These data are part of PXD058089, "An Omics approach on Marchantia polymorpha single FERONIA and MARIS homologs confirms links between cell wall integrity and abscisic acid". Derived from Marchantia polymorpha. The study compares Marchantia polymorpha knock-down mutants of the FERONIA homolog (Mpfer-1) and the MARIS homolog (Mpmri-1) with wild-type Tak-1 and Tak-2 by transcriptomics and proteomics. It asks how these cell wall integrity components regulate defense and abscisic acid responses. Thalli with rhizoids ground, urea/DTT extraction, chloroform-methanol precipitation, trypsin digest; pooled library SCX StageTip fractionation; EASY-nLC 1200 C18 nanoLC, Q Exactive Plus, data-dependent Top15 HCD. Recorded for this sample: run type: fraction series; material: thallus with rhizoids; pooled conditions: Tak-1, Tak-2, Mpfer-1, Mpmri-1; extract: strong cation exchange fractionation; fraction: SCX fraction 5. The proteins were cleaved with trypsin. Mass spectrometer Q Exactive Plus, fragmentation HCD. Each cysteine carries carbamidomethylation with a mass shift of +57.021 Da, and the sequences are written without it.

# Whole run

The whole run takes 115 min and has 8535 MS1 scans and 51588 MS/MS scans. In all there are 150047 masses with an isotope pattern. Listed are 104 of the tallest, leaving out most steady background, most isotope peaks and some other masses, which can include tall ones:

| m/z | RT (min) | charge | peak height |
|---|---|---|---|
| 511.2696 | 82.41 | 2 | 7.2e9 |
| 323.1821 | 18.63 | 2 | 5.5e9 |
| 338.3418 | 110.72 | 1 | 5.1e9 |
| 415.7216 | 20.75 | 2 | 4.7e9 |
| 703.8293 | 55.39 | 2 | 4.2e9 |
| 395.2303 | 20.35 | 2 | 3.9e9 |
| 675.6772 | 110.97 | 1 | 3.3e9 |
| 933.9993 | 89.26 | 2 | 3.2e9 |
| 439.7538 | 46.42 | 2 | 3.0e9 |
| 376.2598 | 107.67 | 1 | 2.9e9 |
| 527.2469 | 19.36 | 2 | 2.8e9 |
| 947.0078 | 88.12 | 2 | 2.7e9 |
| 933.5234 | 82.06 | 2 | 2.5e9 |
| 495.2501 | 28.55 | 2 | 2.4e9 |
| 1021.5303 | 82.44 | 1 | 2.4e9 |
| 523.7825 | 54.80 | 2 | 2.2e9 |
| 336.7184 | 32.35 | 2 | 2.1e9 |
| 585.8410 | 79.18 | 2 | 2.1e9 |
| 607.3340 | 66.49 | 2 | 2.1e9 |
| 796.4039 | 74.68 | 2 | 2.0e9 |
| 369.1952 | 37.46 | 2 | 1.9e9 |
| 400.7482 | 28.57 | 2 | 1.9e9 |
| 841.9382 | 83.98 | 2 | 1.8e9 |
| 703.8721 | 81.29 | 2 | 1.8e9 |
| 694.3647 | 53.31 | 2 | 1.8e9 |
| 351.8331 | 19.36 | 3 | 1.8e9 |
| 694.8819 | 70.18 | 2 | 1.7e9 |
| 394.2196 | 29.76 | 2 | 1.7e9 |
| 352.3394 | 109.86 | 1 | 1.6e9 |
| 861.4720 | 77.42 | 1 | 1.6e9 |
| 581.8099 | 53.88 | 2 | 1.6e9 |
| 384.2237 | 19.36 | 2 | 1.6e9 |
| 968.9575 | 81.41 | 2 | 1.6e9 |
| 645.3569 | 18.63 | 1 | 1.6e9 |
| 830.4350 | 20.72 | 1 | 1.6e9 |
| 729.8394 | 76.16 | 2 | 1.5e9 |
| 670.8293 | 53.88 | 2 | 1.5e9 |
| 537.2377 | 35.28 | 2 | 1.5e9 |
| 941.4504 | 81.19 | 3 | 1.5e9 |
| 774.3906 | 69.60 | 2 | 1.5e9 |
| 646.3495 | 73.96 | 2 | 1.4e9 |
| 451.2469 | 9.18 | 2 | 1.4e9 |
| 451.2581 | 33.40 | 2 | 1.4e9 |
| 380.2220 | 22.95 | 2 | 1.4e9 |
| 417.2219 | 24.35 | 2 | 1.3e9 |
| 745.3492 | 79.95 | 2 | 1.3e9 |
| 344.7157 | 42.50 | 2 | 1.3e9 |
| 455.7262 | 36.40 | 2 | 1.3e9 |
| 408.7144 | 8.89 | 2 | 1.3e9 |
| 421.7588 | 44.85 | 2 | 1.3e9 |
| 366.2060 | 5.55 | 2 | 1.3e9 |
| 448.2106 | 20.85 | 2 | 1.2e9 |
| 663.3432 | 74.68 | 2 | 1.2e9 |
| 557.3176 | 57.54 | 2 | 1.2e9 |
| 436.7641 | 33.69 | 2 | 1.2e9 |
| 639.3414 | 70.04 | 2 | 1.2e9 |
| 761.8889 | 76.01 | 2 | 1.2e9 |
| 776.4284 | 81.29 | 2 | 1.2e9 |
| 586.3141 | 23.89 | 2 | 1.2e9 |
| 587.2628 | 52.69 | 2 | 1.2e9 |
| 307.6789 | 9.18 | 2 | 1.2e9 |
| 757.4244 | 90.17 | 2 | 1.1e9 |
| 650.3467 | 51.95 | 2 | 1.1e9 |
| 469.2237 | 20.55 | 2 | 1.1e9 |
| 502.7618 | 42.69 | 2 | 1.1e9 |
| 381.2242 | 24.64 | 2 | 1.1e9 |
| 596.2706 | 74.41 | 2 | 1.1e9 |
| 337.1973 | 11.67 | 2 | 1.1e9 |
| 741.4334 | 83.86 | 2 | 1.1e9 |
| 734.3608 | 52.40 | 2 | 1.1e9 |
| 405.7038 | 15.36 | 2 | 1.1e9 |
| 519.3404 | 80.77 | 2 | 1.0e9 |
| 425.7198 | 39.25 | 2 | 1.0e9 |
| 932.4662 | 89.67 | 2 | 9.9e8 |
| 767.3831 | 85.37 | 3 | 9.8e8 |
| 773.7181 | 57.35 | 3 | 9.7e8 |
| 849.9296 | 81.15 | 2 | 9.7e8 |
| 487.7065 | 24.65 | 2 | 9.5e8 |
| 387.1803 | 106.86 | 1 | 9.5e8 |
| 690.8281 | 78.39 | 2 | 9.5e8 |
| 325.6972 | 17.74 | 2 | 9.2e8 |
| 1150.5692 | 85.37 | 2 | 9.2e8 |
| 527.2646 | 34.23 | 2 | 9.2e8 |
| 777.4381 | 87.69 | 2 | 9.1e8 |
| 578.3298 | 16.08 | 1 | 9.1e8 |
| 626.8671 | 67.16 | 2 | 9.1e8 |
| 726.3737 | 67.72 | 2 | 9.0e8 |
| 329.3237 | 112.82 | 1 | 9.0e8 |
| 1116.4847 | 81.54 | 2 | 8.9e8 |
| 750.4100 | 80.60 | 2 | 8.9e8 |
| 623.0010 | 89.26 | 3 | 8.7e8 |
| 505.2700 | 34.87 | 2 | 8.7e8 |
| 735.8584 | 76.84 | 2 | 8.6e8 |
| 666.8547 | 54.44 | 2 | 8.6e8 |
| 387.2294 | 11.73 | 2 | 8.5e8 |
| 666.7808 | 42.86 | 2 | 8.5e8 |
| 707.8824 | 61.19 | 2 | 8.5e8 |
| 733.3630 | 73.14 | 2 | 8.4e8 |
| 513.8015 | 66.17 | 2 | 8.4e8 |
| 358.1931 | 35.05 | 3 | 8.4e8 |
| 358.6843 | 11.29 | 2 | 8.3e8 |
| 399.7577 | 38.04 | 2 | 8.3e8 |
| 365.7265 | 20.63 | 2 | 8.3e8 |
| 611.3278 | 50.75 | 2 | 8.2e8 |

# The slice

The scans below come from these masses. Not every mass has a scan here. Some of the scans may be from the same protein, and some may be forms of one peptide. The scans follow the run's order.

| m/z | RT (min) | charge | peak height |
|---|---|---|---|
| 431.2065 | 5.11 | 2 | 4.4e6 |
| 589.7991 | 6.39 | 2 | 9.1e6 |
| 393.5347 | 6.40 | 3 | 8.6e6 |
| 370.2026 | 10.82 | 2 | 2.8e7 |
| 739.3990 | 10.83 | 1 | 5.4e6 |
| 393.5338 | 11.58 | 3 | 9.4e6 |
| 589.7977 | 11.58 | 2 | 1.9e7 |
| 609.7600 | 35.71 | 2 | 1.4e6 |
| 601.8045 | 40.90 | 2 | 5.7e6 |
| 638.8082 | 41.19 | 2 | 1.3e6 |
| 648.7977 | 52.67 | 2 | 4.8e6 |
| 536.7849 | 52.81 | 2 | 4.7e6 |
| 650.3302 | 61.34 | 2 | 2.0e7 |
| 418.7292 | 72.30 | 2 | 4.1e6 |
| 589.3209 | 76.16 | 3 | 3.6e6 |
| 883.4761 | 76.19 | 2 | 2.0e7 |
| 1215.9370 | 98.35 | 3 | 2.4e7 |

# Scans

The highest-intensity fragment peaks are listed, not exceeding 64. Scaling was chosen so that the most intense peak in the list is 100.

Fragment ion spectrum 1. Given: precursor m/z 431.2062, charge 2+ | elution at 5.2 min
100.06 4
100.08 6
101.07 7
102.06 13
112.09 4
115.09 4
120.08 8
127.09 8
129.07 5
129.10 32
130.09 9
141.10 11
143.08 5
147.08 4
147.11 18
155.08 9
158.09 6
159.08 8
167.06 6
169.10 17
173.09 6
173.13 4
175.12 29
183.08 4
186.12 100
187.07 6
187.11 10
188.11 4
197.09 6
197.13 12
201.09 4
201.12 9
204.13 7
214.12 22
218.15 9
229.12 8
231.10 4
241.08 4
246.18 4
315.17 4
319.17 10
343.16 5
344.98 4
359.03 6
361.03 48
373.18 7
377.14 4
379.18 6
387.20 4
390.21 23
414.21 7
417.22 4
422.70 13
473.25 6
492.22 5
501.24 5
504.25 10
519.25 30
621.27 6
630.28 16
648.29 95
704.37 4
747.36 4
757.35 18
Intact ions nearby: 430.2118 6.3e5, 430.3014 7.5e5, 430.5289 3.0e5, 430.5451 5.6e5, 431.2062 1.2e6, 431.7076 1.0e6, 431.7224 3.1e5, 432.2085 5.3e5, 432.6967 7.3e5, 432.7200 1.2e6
Ion assignments: y1 = 175.12 | y3 = 319.17 | y4 = 390.21 | y5 = 519.25 | y6 = 648.29 | y7 = 747.36 | b2 = 214.12 | b3 = 343.16 | y1-NH3 = 158.09 | y4-NH3 = 373.18 | y5-H2O = 501.24 | y6-H2O = 630.28 | b2-NH3 = 197.09 | a2 = 186.12 | a3 = 315.17 | internal AG-CO = 101.07 | internal AG = 129.07 | internal EA-CO = 173.09 | internal EA-H2O = 183.08 | internal EA = 201.09 | internal VE-CO = 201.12 | internal VE = 229.12 | E immonium = 102.06 | R-NH3 immonium = 112.09
Best hit: NVEEAGSR
Estimated confidence: 99%

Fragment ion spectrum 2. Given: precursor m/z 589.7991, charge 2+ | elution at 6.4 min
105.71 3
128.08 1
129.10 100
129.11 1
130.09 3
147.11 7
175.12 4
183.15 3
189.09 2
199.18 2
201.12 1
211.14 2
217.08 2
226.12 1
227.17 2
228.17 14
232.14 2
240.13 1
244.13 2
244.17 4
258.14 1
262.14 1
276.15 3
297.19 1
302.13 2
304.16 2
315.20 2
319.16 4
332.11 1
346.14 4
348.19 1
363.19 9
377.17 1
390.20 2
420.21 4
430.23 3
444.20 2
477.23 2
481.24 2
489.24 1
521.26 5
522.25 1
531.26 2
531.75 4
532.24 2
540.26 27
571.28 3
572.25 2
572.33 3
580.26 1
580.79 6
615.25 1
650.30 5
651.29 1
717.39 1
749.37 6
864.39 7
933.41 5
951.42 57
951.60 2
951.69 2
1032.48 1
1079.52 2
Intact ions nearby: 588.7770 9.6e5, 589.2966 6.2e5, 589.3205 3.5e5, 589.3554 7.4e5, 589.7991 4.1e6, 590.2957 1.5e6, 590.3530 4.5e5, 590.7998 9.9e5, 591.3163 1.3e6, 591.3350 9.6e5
Ion assignments: y1 = 147.11 | y2 = 262.14 | y3 = 319.16 | y4 = 420.21 | y5 = 521.26 | y6 = 650.30 | y7 = 749.37 | y8 = 864.39 | y9 = 951.42 | y10 = 1079.52 | y10^2 = 540.26 | b2 = 228.17 | b3 = 315.20 | b4 = 430.23 | b10 = 1032.48 | y1-H2O = 129.10 | y1-NH3 = 130.09 | y2-H2O = 244.13 | y3-NH3 = 302.13 | y9-H2O = 933.41 | y10-H2O^2 = 531.26 | y10-NH3^2 = 531.75 | b2-NH3 = 211.14 | b3-H2O = 297.19 | parent-H2O^2 = 580.79
Best hit: VKSDVETTGDK
Estimated confidence: 99%

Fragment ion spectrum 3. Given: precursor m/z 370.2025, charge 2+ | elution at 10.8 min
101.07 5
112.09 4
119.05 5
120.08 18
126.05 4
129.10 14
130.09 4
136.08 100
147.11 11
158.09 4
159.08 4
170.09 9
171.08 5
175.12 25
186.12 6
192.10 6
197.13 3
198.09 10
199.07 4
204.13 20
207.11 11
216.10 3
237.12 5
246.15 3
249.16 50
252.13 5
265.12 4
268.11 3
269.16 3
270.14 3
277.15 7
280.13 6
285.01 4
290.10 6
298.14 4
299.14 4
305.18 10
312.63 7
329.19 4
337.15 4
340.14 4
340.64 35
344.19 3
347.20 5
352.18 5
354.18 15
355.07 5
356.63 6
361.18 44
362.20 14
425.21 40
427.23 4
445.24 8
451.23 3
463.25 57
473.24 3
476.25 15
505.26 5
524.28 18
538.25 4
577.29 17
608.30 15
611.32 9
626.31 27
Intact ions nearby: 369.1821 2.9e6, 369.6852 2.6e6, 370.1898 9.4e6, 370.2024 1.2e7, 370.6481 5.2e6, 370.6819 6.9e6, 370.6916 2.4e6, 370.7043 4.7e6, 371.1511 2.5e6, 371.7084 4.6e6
Ion assignments: y1 = 147.11 | y2 = 204.13 | y3 = 305.18 | y4 = 362.20 | y5 = 463.25 | y6 = 626.31 | b2 = 277.15 | y1-H2O = 129.10 | y1-NH3 = 130.09 | y2-H2O = 186.12 | y4-H2O = 344.19 | y5-H2O = 445.24 | y6-H2O = 608.30 | a2 = 249.16 | internal TG = 159.08 | internal GTG-H2O = 198.09 | internal GTG = 216.10 | internal YT-CO = 237.12 | internal YT = 265.12 | Y immonium = 136.08
Best hit: LYTGTGK
Estimated confidence: 99%

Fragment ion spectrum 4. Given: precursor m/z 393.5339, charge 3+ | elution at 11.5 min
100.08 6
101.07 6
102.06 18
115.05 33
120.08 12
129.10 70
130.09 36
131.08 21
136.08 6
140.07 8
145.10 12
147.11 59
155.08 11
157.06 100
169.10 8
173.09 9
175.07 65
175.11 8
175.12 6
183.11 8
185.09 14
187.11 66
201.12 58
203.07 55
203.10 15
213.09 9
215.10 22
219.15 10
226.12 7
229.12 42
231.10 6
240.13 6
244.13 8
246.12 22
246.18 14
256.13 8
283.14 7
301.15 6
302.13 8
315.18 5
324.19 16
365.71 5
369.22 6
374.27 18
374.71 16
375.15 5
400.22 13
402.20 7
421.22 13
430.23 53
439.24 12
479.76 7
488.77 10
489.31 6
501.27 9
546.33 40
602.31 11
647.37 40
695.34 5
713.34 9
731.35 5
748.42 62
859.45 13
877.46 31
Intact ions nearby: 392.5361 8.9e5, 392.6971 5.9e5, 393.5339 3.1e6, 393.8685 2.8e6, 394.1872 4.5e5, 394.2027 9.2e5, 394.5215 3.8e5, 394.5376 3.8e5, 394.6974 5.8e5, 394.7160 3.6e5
Ion assignments: y1 = 147.11 | y2 = 246.18 | y3 = 374.27 | y5 = 546.33 | y6 = 647.37 | y6^2 = 324.19 | y7 = 748.42 | y7^2 = 374.71 | y8 = 877.46 | y8^2 = 439.24 | y9^2 = 488.77 | b2 = 203.07 | b3 = 302.13 | y1-H2O = 129.10 | y1-NH3 = 130.09 | y6-H2O^2 = 315.18 | y7-H2O^2 = 365.71 | y8-H2O = 859.45 | y8-H2O^2 = 430.23 | y9-H2O^2 = 479.76 | a2 = 175.07 | internal TT-CO = 175.11 | internal TT-H2O = 185.09 | internal DV-CO = 187.11 | internal VE-CO = 201.12 | internal TT = 203.10 | internal ET-H2O = 213.09 | internal DV = 215.10 | internal VE = 229.12 | internal ET = 231.10 | internal DK = 244.13 | internal GDK = 301.15 | internal TTGD = 375.15 | internal GDKV = 400.22 | internal TGDK = 402.20 | E immonium = 102.06
Best hit: SDVETTGDKVK
Estimated confidence: 99%

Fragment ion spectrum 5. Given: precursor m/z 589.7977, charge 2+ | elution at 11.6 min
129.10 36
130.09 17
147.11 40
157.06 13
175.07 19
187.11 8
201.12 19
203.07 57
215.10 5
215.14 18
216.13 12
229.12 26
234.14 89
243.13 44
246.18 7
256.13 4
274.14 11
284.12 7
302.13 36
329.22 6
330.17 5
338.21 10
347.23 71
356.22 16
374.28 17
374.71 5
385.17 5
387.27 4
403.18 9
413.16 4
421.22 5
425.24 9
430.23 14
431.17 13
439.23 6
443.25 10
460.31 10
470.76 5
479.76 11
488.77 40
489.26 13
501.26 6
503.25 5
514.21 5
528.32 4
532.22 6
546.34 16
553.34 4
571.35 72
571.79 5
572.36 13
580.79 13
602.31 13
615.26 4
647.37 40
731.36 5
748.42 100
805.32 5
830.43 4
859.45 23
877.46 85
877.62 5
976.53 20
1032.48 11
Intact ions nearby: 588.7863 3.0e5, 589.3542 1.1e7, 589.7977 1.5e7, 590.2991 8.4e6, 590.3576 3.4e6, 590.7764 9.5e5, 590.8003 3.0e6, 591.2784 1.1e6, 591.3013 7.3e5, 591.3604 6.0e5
The same neutral mass as scan 4, in a different charge state and at about the same time. Shared peaks include that scan's y2, y3, y6, y7, y7^2, y8, y8^2 and y9^2.
Ion assignments: y1 = 147.11 | y2 = 246.18 | y3 = 374.28 | y6 = 647.37 | y7 = 748.42 | y7^2 = 374.71 | y8 = 877.46 | y8^2 = 439.23 | y9 = 976.53 | y9^2 = 488.77 | b2 = 203.07 | b3 = 302.13 | b4 = 431.17 | b5 = 532.22 | b8 = 805.32 | b10 = 1032.48 | y1-H2O = 129.10 | y1-NH3 = 130.09 | y8-H2O = 859.45 | y8-H2O^2 = 430.23 | y9-H2O^2 = 479.76 | b3-H2O = 284.12 | b4-H2O = 413.16 | b5-H2O = 514.21 | b6-H2O = 615.26 | a2 = 175.07 | a3 = 274.14 | a4 = 403.18 | parent-H2O^2 = 580.79 | internal DV-CO = 187.11 | internal VE-CO = 201.12 | internal DV = 215.10 | internal VE = 229.12 | internal VET = 330.17
Best hit: SDVETTGDKVK
Estimated confidence: 99%

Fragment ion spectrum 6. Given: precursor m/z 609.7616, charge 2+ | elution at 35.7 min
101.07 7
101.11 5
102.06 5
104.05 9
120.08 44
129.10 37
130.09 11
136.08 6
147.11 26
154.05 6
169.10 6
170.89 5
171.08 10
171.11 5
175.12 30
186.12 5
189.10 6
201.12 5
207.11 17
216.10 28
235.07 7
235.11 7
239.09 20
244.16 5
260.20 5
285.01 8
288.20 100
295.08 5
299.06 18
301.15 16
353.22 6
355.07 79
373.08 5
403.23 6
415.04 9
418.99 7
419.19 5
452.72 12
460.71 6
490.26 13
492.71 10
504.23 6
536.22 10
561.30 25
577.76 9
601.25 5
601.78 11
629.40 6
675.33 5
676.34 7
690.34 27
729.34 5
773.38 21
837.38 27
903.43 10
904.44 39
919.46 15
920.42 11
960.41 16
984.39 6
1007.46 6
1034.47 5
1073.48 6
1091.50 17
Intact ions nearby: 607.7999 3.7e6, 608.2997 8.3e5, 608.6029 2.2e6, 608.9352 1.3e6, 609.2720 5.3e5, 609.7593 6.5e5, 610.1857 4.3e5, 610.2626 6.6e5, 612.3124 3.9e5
Ion assignments: y1 = 175.12 | y2 = 288.20 | y3 = 403.23 | y4 = 490.26 | y5 = 561.30 | y6 = 690.34 | y7 = 837.38 | y7^2 = 419.19 | y8^2 = 492.71 | y9^2 = 536.22 | b2 = 235.11 | y7-CH4SO = 773.38 | y8-CH4SO = 920.42 | y8-CH4SO^2 = 460.71 | y9-CH4SO^2 = 504.23 | a2 = 207.11 | parent-CH4SO^2 = 577.76 | parent-NH3^2 = 601.25 | E immonium = 102.06 | M immonium = 104.05 | F immonium = 120.08
Best hit: FSM[+15.9949]M[+15.9949]EASDIR
Estimated confidence: 99%

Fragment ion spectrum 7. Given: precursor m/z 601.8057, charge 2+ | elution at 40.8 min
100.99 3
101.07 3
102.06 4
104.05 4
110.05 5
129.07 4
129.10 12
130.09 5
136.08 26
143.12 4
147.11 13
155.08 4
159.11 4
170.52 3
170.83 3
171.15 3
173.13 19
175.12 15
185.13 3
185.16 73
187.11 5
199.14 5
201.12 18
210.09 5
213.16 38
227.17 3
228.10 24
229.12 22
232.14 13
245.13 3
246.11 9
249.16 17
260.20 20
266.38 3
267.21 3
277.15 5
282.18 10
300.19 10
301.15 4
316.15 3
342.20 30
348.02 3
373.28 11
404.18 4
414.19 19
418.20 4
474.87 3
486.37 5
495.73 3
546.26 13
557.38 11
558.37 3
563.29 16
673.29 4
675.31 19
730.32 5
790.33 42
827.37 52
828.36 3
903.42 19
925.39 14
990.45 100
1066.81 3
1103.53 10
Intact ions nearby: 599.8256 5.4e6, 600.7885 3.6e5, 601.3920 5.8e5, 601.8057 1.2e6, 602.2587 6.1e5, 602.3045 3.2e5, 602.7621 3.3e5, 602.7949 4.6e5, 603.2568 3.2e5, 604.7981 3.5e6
Ion assignments: y1 = 175.12 | y3 = 418.20 | y4 = 546.26 | y5 = 675.31 | y6 = 790.33 | y7 = 903.42 | y8 = 990.45 | y8^2 = 495.73 | y9 = 1103.53 | b2 = 213.16 | b3 = 300.19 | b3-H2O = 282.18 | a2 = 185.16 | internal LS-CO = 173.13 | internal LS = 201.12 | internal LD = 229.12 | internal SLD = 316.15 | Q immonium = 101.07 | E immonium = 102.06
Best hit: VLSLDEQNER
Estimated confidence: 99%

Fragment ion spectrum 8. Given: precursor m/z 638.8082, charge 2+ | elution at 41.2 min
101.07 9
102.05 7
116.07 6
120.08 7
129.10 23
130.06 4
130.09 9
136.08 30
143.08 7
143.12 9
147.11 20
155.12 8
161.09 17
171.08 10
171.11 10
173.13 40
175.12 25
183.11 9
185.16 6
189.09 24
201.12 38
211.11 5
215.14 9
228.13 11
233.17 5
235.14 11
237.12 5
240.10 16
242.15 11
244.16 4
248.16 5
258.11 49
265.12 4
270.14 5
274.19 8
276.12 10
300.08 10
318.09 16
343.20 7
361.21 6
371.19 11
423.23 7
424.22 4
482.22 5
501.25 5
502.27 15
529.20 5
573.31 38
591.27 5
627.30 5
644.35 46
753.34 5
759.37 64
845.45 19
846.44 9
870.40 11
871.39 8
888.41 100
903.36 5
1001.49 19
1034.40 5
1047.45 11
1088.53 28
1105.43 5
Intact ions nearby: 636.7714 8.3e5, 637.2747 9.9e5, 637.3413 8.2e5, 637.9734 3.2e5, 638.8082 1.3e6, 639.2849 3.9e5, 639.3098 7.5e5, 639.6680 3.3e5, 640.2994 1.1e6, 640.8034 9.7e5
Ion assignments: y1 = 175.12 | y2 = 274.19 | y4 = 502.27 | y5 = 573.31 | y6 = 644.35 | y7 = 759.37 | y8 = 888.41 | y9 = 1001.49 | y9^2 = 501.25 | y10 = 1088.53 | b2 = 189.09 | b3 = 276.12 | y8-H2O = 870.40 | b2-H2O = 171.08 | b3-H2O = 258.11 | b4-H2O = 371.19 | a2 = 161.09 | internal AA = 143.08 | internal SI-CO = 173.13 | internal SI-H2O = 183.11 | internal SI = 201.12 | E immonium = 102.05
Best hit: TSSIEDAANNVR
Estimated confidence: 99%

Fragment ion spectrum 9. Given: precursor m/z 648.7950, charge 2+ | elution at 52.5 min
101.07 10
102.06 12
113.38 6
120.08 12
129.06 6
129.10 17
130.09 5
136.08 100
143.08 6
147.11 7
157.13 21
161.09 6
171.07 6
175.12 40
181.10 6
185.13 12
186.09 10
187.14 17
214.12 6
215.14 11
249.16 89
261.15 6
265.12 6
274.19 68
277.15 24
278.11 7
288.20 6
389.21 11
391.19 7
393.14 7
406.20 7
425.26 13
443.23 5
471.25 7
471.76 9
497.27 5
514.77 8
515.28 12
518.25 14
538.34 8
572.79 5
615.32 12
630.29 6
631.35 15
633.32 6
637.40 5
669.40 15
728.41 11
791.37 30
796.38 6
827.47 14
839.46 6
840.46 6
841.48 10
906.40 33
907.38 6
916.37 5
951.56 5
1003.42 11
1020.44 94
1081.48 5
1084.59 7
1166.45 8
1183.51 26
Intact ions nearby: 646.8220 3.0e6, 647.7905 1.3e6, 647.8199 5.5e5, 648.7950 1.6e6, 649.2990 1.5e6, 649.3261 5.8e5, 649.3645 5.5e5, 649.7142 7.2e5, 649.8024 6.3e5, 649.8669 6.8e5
Ion assignments: y1 = 175.12 | y2 = 274.19 | y3 = 389.21 | y4 = 518.25 | y5 = 631.35 | y6 = 791.37 | y7 = 906.40 | y8 = 1020.44 | y9 = 1183.51 | b2 = 277.15 | b3 = 391.19 | y8-NH3 = 1003.42 | a2 = 249.16 | internal YN = 278.11 | E immonium = 102.06 | Y immonium = 136.08
Best hit: IYNDCLEDVR
Estimated confidence: 90%

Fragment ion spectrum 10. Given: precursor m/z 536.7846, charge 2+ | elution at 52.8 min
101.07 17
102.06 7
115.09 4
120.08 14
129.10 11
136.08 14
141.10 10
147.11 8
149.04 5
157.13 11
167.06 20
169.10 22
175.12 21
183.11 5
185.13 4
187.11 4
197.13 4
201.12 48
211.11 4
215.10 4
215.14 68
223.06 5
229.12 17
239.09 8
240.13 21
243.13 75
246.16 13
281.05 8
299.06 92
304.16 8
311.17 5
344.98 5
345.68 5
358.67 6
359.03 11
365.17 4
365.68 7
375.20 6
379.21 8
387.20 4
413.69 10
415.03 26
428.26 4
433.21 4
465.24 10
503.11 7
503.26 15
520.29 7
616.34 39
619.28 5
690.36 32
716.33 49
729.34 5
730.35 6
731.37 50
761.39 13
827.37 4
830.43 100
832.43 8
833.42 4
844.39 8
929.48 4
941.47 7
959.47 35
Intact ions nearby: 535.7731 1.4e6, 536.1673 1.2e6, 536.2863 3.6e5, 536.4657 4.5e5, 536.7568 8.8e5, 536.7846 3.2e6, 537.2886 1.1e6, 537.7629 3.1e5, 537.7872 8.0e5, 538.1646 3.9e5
Ion assignments: y1 = 175.12 | y2 = 246.16 | y3 = 375.20 | y4 = 503.26 | y5 = 616.34 | y6 = 731.37 | y7 = 830.43 | y8 = 959.47 | b2 = 243.13 | y8-H2O = 941.47 | a2 = 215.14 | internal VD-CO = 187.11 | internal EV-CO = 201.12 | internal EV-H2O = 211.11 | internal VD = 215.10 | internal EV = 229.12 | Q immonium = 101.07 | E immonium = 102.06
Best hit: IEVDLQEAR
Estimated confidence: 99%

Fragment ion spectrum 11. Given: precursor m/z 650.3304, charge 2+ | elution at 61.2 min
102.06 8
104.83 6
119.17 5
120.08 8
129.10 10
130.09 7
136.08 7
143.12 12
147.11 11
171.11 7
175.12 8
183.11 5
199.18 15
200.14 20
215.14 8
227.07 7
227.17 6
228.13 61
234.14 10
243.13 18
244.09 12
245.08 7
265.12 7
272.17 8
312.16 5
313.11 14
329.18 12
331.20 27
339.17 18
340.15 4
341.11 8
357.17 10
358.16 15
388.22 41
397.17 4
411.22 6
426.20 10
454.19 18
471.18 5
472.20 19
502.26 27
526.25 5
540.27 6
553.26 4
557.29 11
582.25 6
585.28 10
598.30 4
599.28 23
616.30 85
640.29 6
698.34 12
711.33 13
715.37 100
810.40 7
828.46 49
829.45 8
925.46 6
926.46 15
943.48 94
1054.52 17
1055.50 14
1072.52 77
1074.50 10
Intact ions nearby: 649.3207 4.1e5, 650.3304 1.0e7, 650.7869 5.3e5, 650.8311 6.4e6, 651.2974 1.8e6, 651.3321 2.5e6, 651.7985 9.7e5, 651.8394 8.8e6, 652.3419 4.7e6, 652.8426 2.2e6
Ion assignments: y1 = 147.11 | y2 = 234.14 | y3 = 331.20 | y4 = 388.22 | y5 = 502.26 | y6 = 616.30 | y7 = 715.37 | y8 = 828.46 | y9 = 943.48 | y10 = 1072.52 | b3 = 228.13 | b4 = 357.17 | b5 = 472.20 | b6 = 585.28 | y1-H2O = 129.10 | y1-NH3 = 130.09 | y6-H2O = 598.30 | y6-NH3 = 599.28 | y7-NH3 = 698.34 | y9-NH3 = 926.46 | y10-H2O = 1054.52 | y10-NH3 = 1055.50 | b4-H2O = 339.17 | b5-H2O = 454.19 | a3 = 200.14 | a4 = 329.18 | a6 = 557.29 | internal GI-CO = 143.12 | internal GI = 171.11 | internal IE-CO = 215.14 | internal ED-H2O = 227.07 | internal IE = 243.13 | internal ED = 245.08 | internal IED-H2O = 340.15 | internal IED = 358.16 | E immonium = 102.06
Best hit: GGIEDLVNNGPSK
Estimated confidence: 99%

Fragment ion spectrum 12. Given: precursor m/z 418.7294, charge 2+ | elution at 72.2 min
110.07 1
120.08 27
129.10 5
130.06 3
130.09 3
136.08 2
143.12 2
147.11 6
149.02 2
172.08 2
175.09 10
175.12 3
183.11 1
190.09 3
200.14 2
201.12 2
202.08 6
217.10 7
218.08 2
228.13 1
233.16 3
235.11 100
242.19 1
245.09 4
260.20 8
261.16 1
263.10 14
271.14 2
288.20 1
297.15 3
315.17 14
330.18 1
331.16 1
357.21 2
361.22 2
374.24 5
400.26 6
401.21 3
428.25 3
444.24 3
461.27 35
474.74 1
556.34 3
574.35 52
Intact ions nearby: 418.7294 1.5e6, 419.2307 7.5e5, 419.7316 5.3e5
Ion assignments: y1 = 147.11 | y2 = 260.20 | y3 = 374.24 | y4 = 461.27 | y5 = 574.35 | y6^2 = 361.22 | b2 = 263.10 | y1-H2O = 129.10 | y1-NH3 = 130.09 | y2-H2O = 242.19 | y3-NH3 = 357.21 | y4-NH3 = 444.24 | y5-H2O = 556.34 | b2-H2O = 245.09 | a2 = 235.11 | internal LS-H2O = 183.11 | internal NL-CO = 200.14 | internal LS = 201.12 | internal SN = 202.08 | internal NL = 228.13 | internal FL-CO = 233.16 | internal FL = 261.16 | internal LSN-H2O = 297.15 | internal LSN = 315.17 | internal LSNL = 428.25 | F immonium = 120.08
Best hit: DFLSNLK
Estimated confidence: 99%

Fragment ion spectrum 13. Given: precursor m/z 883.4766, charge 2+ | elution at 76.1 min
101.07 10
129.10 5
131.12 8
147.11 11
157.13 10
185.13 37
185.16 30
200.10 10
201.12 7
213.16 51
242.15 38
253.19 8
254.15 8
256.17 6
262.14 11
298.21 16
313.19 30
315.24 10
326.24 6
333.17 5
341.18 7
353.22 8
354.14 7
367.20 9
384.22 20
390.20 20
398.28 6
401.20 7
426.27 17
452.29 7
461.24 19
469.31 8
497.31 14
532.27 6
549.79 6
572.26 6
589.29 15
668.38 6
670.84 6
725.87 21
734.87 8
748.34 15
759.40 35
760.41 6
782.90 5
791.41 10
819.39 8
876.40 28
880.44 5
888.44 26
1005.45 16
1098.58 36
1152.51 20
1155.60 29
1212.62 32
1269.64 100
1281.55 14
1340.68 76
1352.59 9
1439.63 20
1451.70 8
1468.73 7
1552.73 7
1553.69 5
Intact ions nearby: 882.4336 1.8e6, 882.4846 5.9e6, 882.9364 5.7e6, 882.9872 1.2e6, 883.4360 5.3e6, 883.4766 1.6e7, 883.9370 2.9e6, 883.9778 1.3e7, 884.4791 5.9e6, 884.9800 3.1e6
Ion assignments: y1 = 147.11 | y2 = 262.14 | y3 = 333.17 | y4 = 390.20 | y5 = 461.24 | y6 = 589.29 | y8 = 759.40 | y9 = 888.44 | y11 = 1098.58 | y11^2 = 549.79 | y12 = 1155.60 | y13 = 1212.62 | y14 = 1269.64 | y15 = 1340.68 | y15^2 = 670.84 | y16 = 1468.73 | y16^2 = 734.87 | y17^2 = 791.41 | b2 = 185.13 | b3 = 298.21 | b4 = 426.27 | b5 = 497.31 | b8 = 668.38 | y1-H2O = 129.10 | y6-NH3 = 572.26 | y16-NH3 = 1451.70 | y16-H2O^2 = 725.87 | y17-NH3^2 = 782.90 | a2 = 157.13 | a4 = 398.28 | a5 = 469.31 | internal QA = 200.10 | internal LQ = 242.15 | internal ALQ = 313.19 | internal ALQA = 384.22 | Q immonium = 101.07
Best hit: LALQAGGGPIEGLQAGADK
Estimated confidence: 99%
Likely interfering peptide: LVISAEFEGASEENAAK (2+), giving b2 = 213.16 | b3 = 326.24 | y5 = 532.27 | y7 = 748.34 | y8 = 819.39 | y9 = 876.40 | y10 = 1005.45 | y11 = 1152.51 | y12 = 1281.55 | y13 = 1352.59 | y14 = 1439.63

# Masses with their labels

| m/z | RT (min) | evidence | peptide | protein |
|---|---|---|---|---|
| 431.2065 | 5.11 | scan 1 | NVEEAGSR | Uncharacterized protein (A0AAF6BAA5) |
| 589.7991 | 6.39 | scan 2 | VKSDVETTGDK | Uncharacterized protein (A0AAF6BAA5) |
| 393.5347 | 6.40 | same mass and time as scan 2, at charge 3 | VKSDVETTGDK | Uncharacterized protein (A0AAF6BAA5) |
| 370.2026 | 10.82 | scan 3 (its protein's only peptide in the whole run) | LYTGTGK | Uncharacterized protein (A0AAF6AZ37) (rests on one peptide) |
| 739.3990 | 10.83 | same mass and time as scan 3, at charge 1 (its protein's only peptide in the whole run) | LYTGTGK | Uncharacterized protein (A0AAF6AZ37) (rests on one peptide) |
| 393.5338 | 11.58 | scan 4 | SDVETTGDKVK | Uncharacterized protein (A0AAF6BAA5) |
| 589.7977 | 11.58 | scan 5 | SDVETTGDKVK | Uncharacterized protein (A0AAF6BAA5) |
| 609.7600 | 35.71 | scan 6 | FSM[+15.9949]M[+15.9949]EASDIR | Golgi apparatus protein 1 (A0A2R6W7Q9) |
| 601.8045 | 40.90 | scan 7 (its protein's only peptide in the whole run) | VLSLDEQNER | tRNA (guanine(10)-N(2))-methyltransferase (A0AAF6AY97) (rests on one peptide) |
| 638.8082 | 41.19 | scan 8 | TSSIEDAANNVR | Uncharacterized protein (A0AAF6BAA5) |
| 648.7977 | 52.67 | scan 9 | IYNDCLEDVR | Golgi apparatus protein 1 (A0A2R6W7Q9) |
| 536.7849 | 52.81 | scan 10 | IEVDLQEAR | Golgi apparatus protein 1 (A0A2R6W7Q9) |
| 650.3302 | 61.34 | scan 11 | GGIEDLVNNGPSK | Uncharacterized protein (A0AAF6BAA5) |
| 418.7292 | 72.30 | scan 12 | DFLSNLK | Uncharacterized protein (A0AAF6BAA5) |
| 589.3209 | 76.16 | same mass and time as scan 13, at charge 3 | LALQAGGGPIEGLQAGADK | Uncharacterized protein (A0AAF6BAA5) |
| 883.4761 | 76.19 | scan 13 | LALQAGGGPIEGLQAGADK | Uncharacterized protein (A0AAF6BAA5) |
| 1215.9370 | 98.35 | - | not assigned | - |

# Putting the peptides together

- Scans 1, 2, 4, 5, 8, 11, 12 and 13: 7 peptides of Uncharacterized protein (Mp_4g15740, A0AAF6BAA5). These scans cover residues 139-157, 165-172, 188-225 and 262-268 of its 277 residues.
- Scans 6, 9 and 10: 3 peptides of Golgi apparatus protein 1 (MARPO_0133s0036, A0A2R6W7Q9). These scans cover residues 494-503, 604-613 and 659-667 of its 867 residues.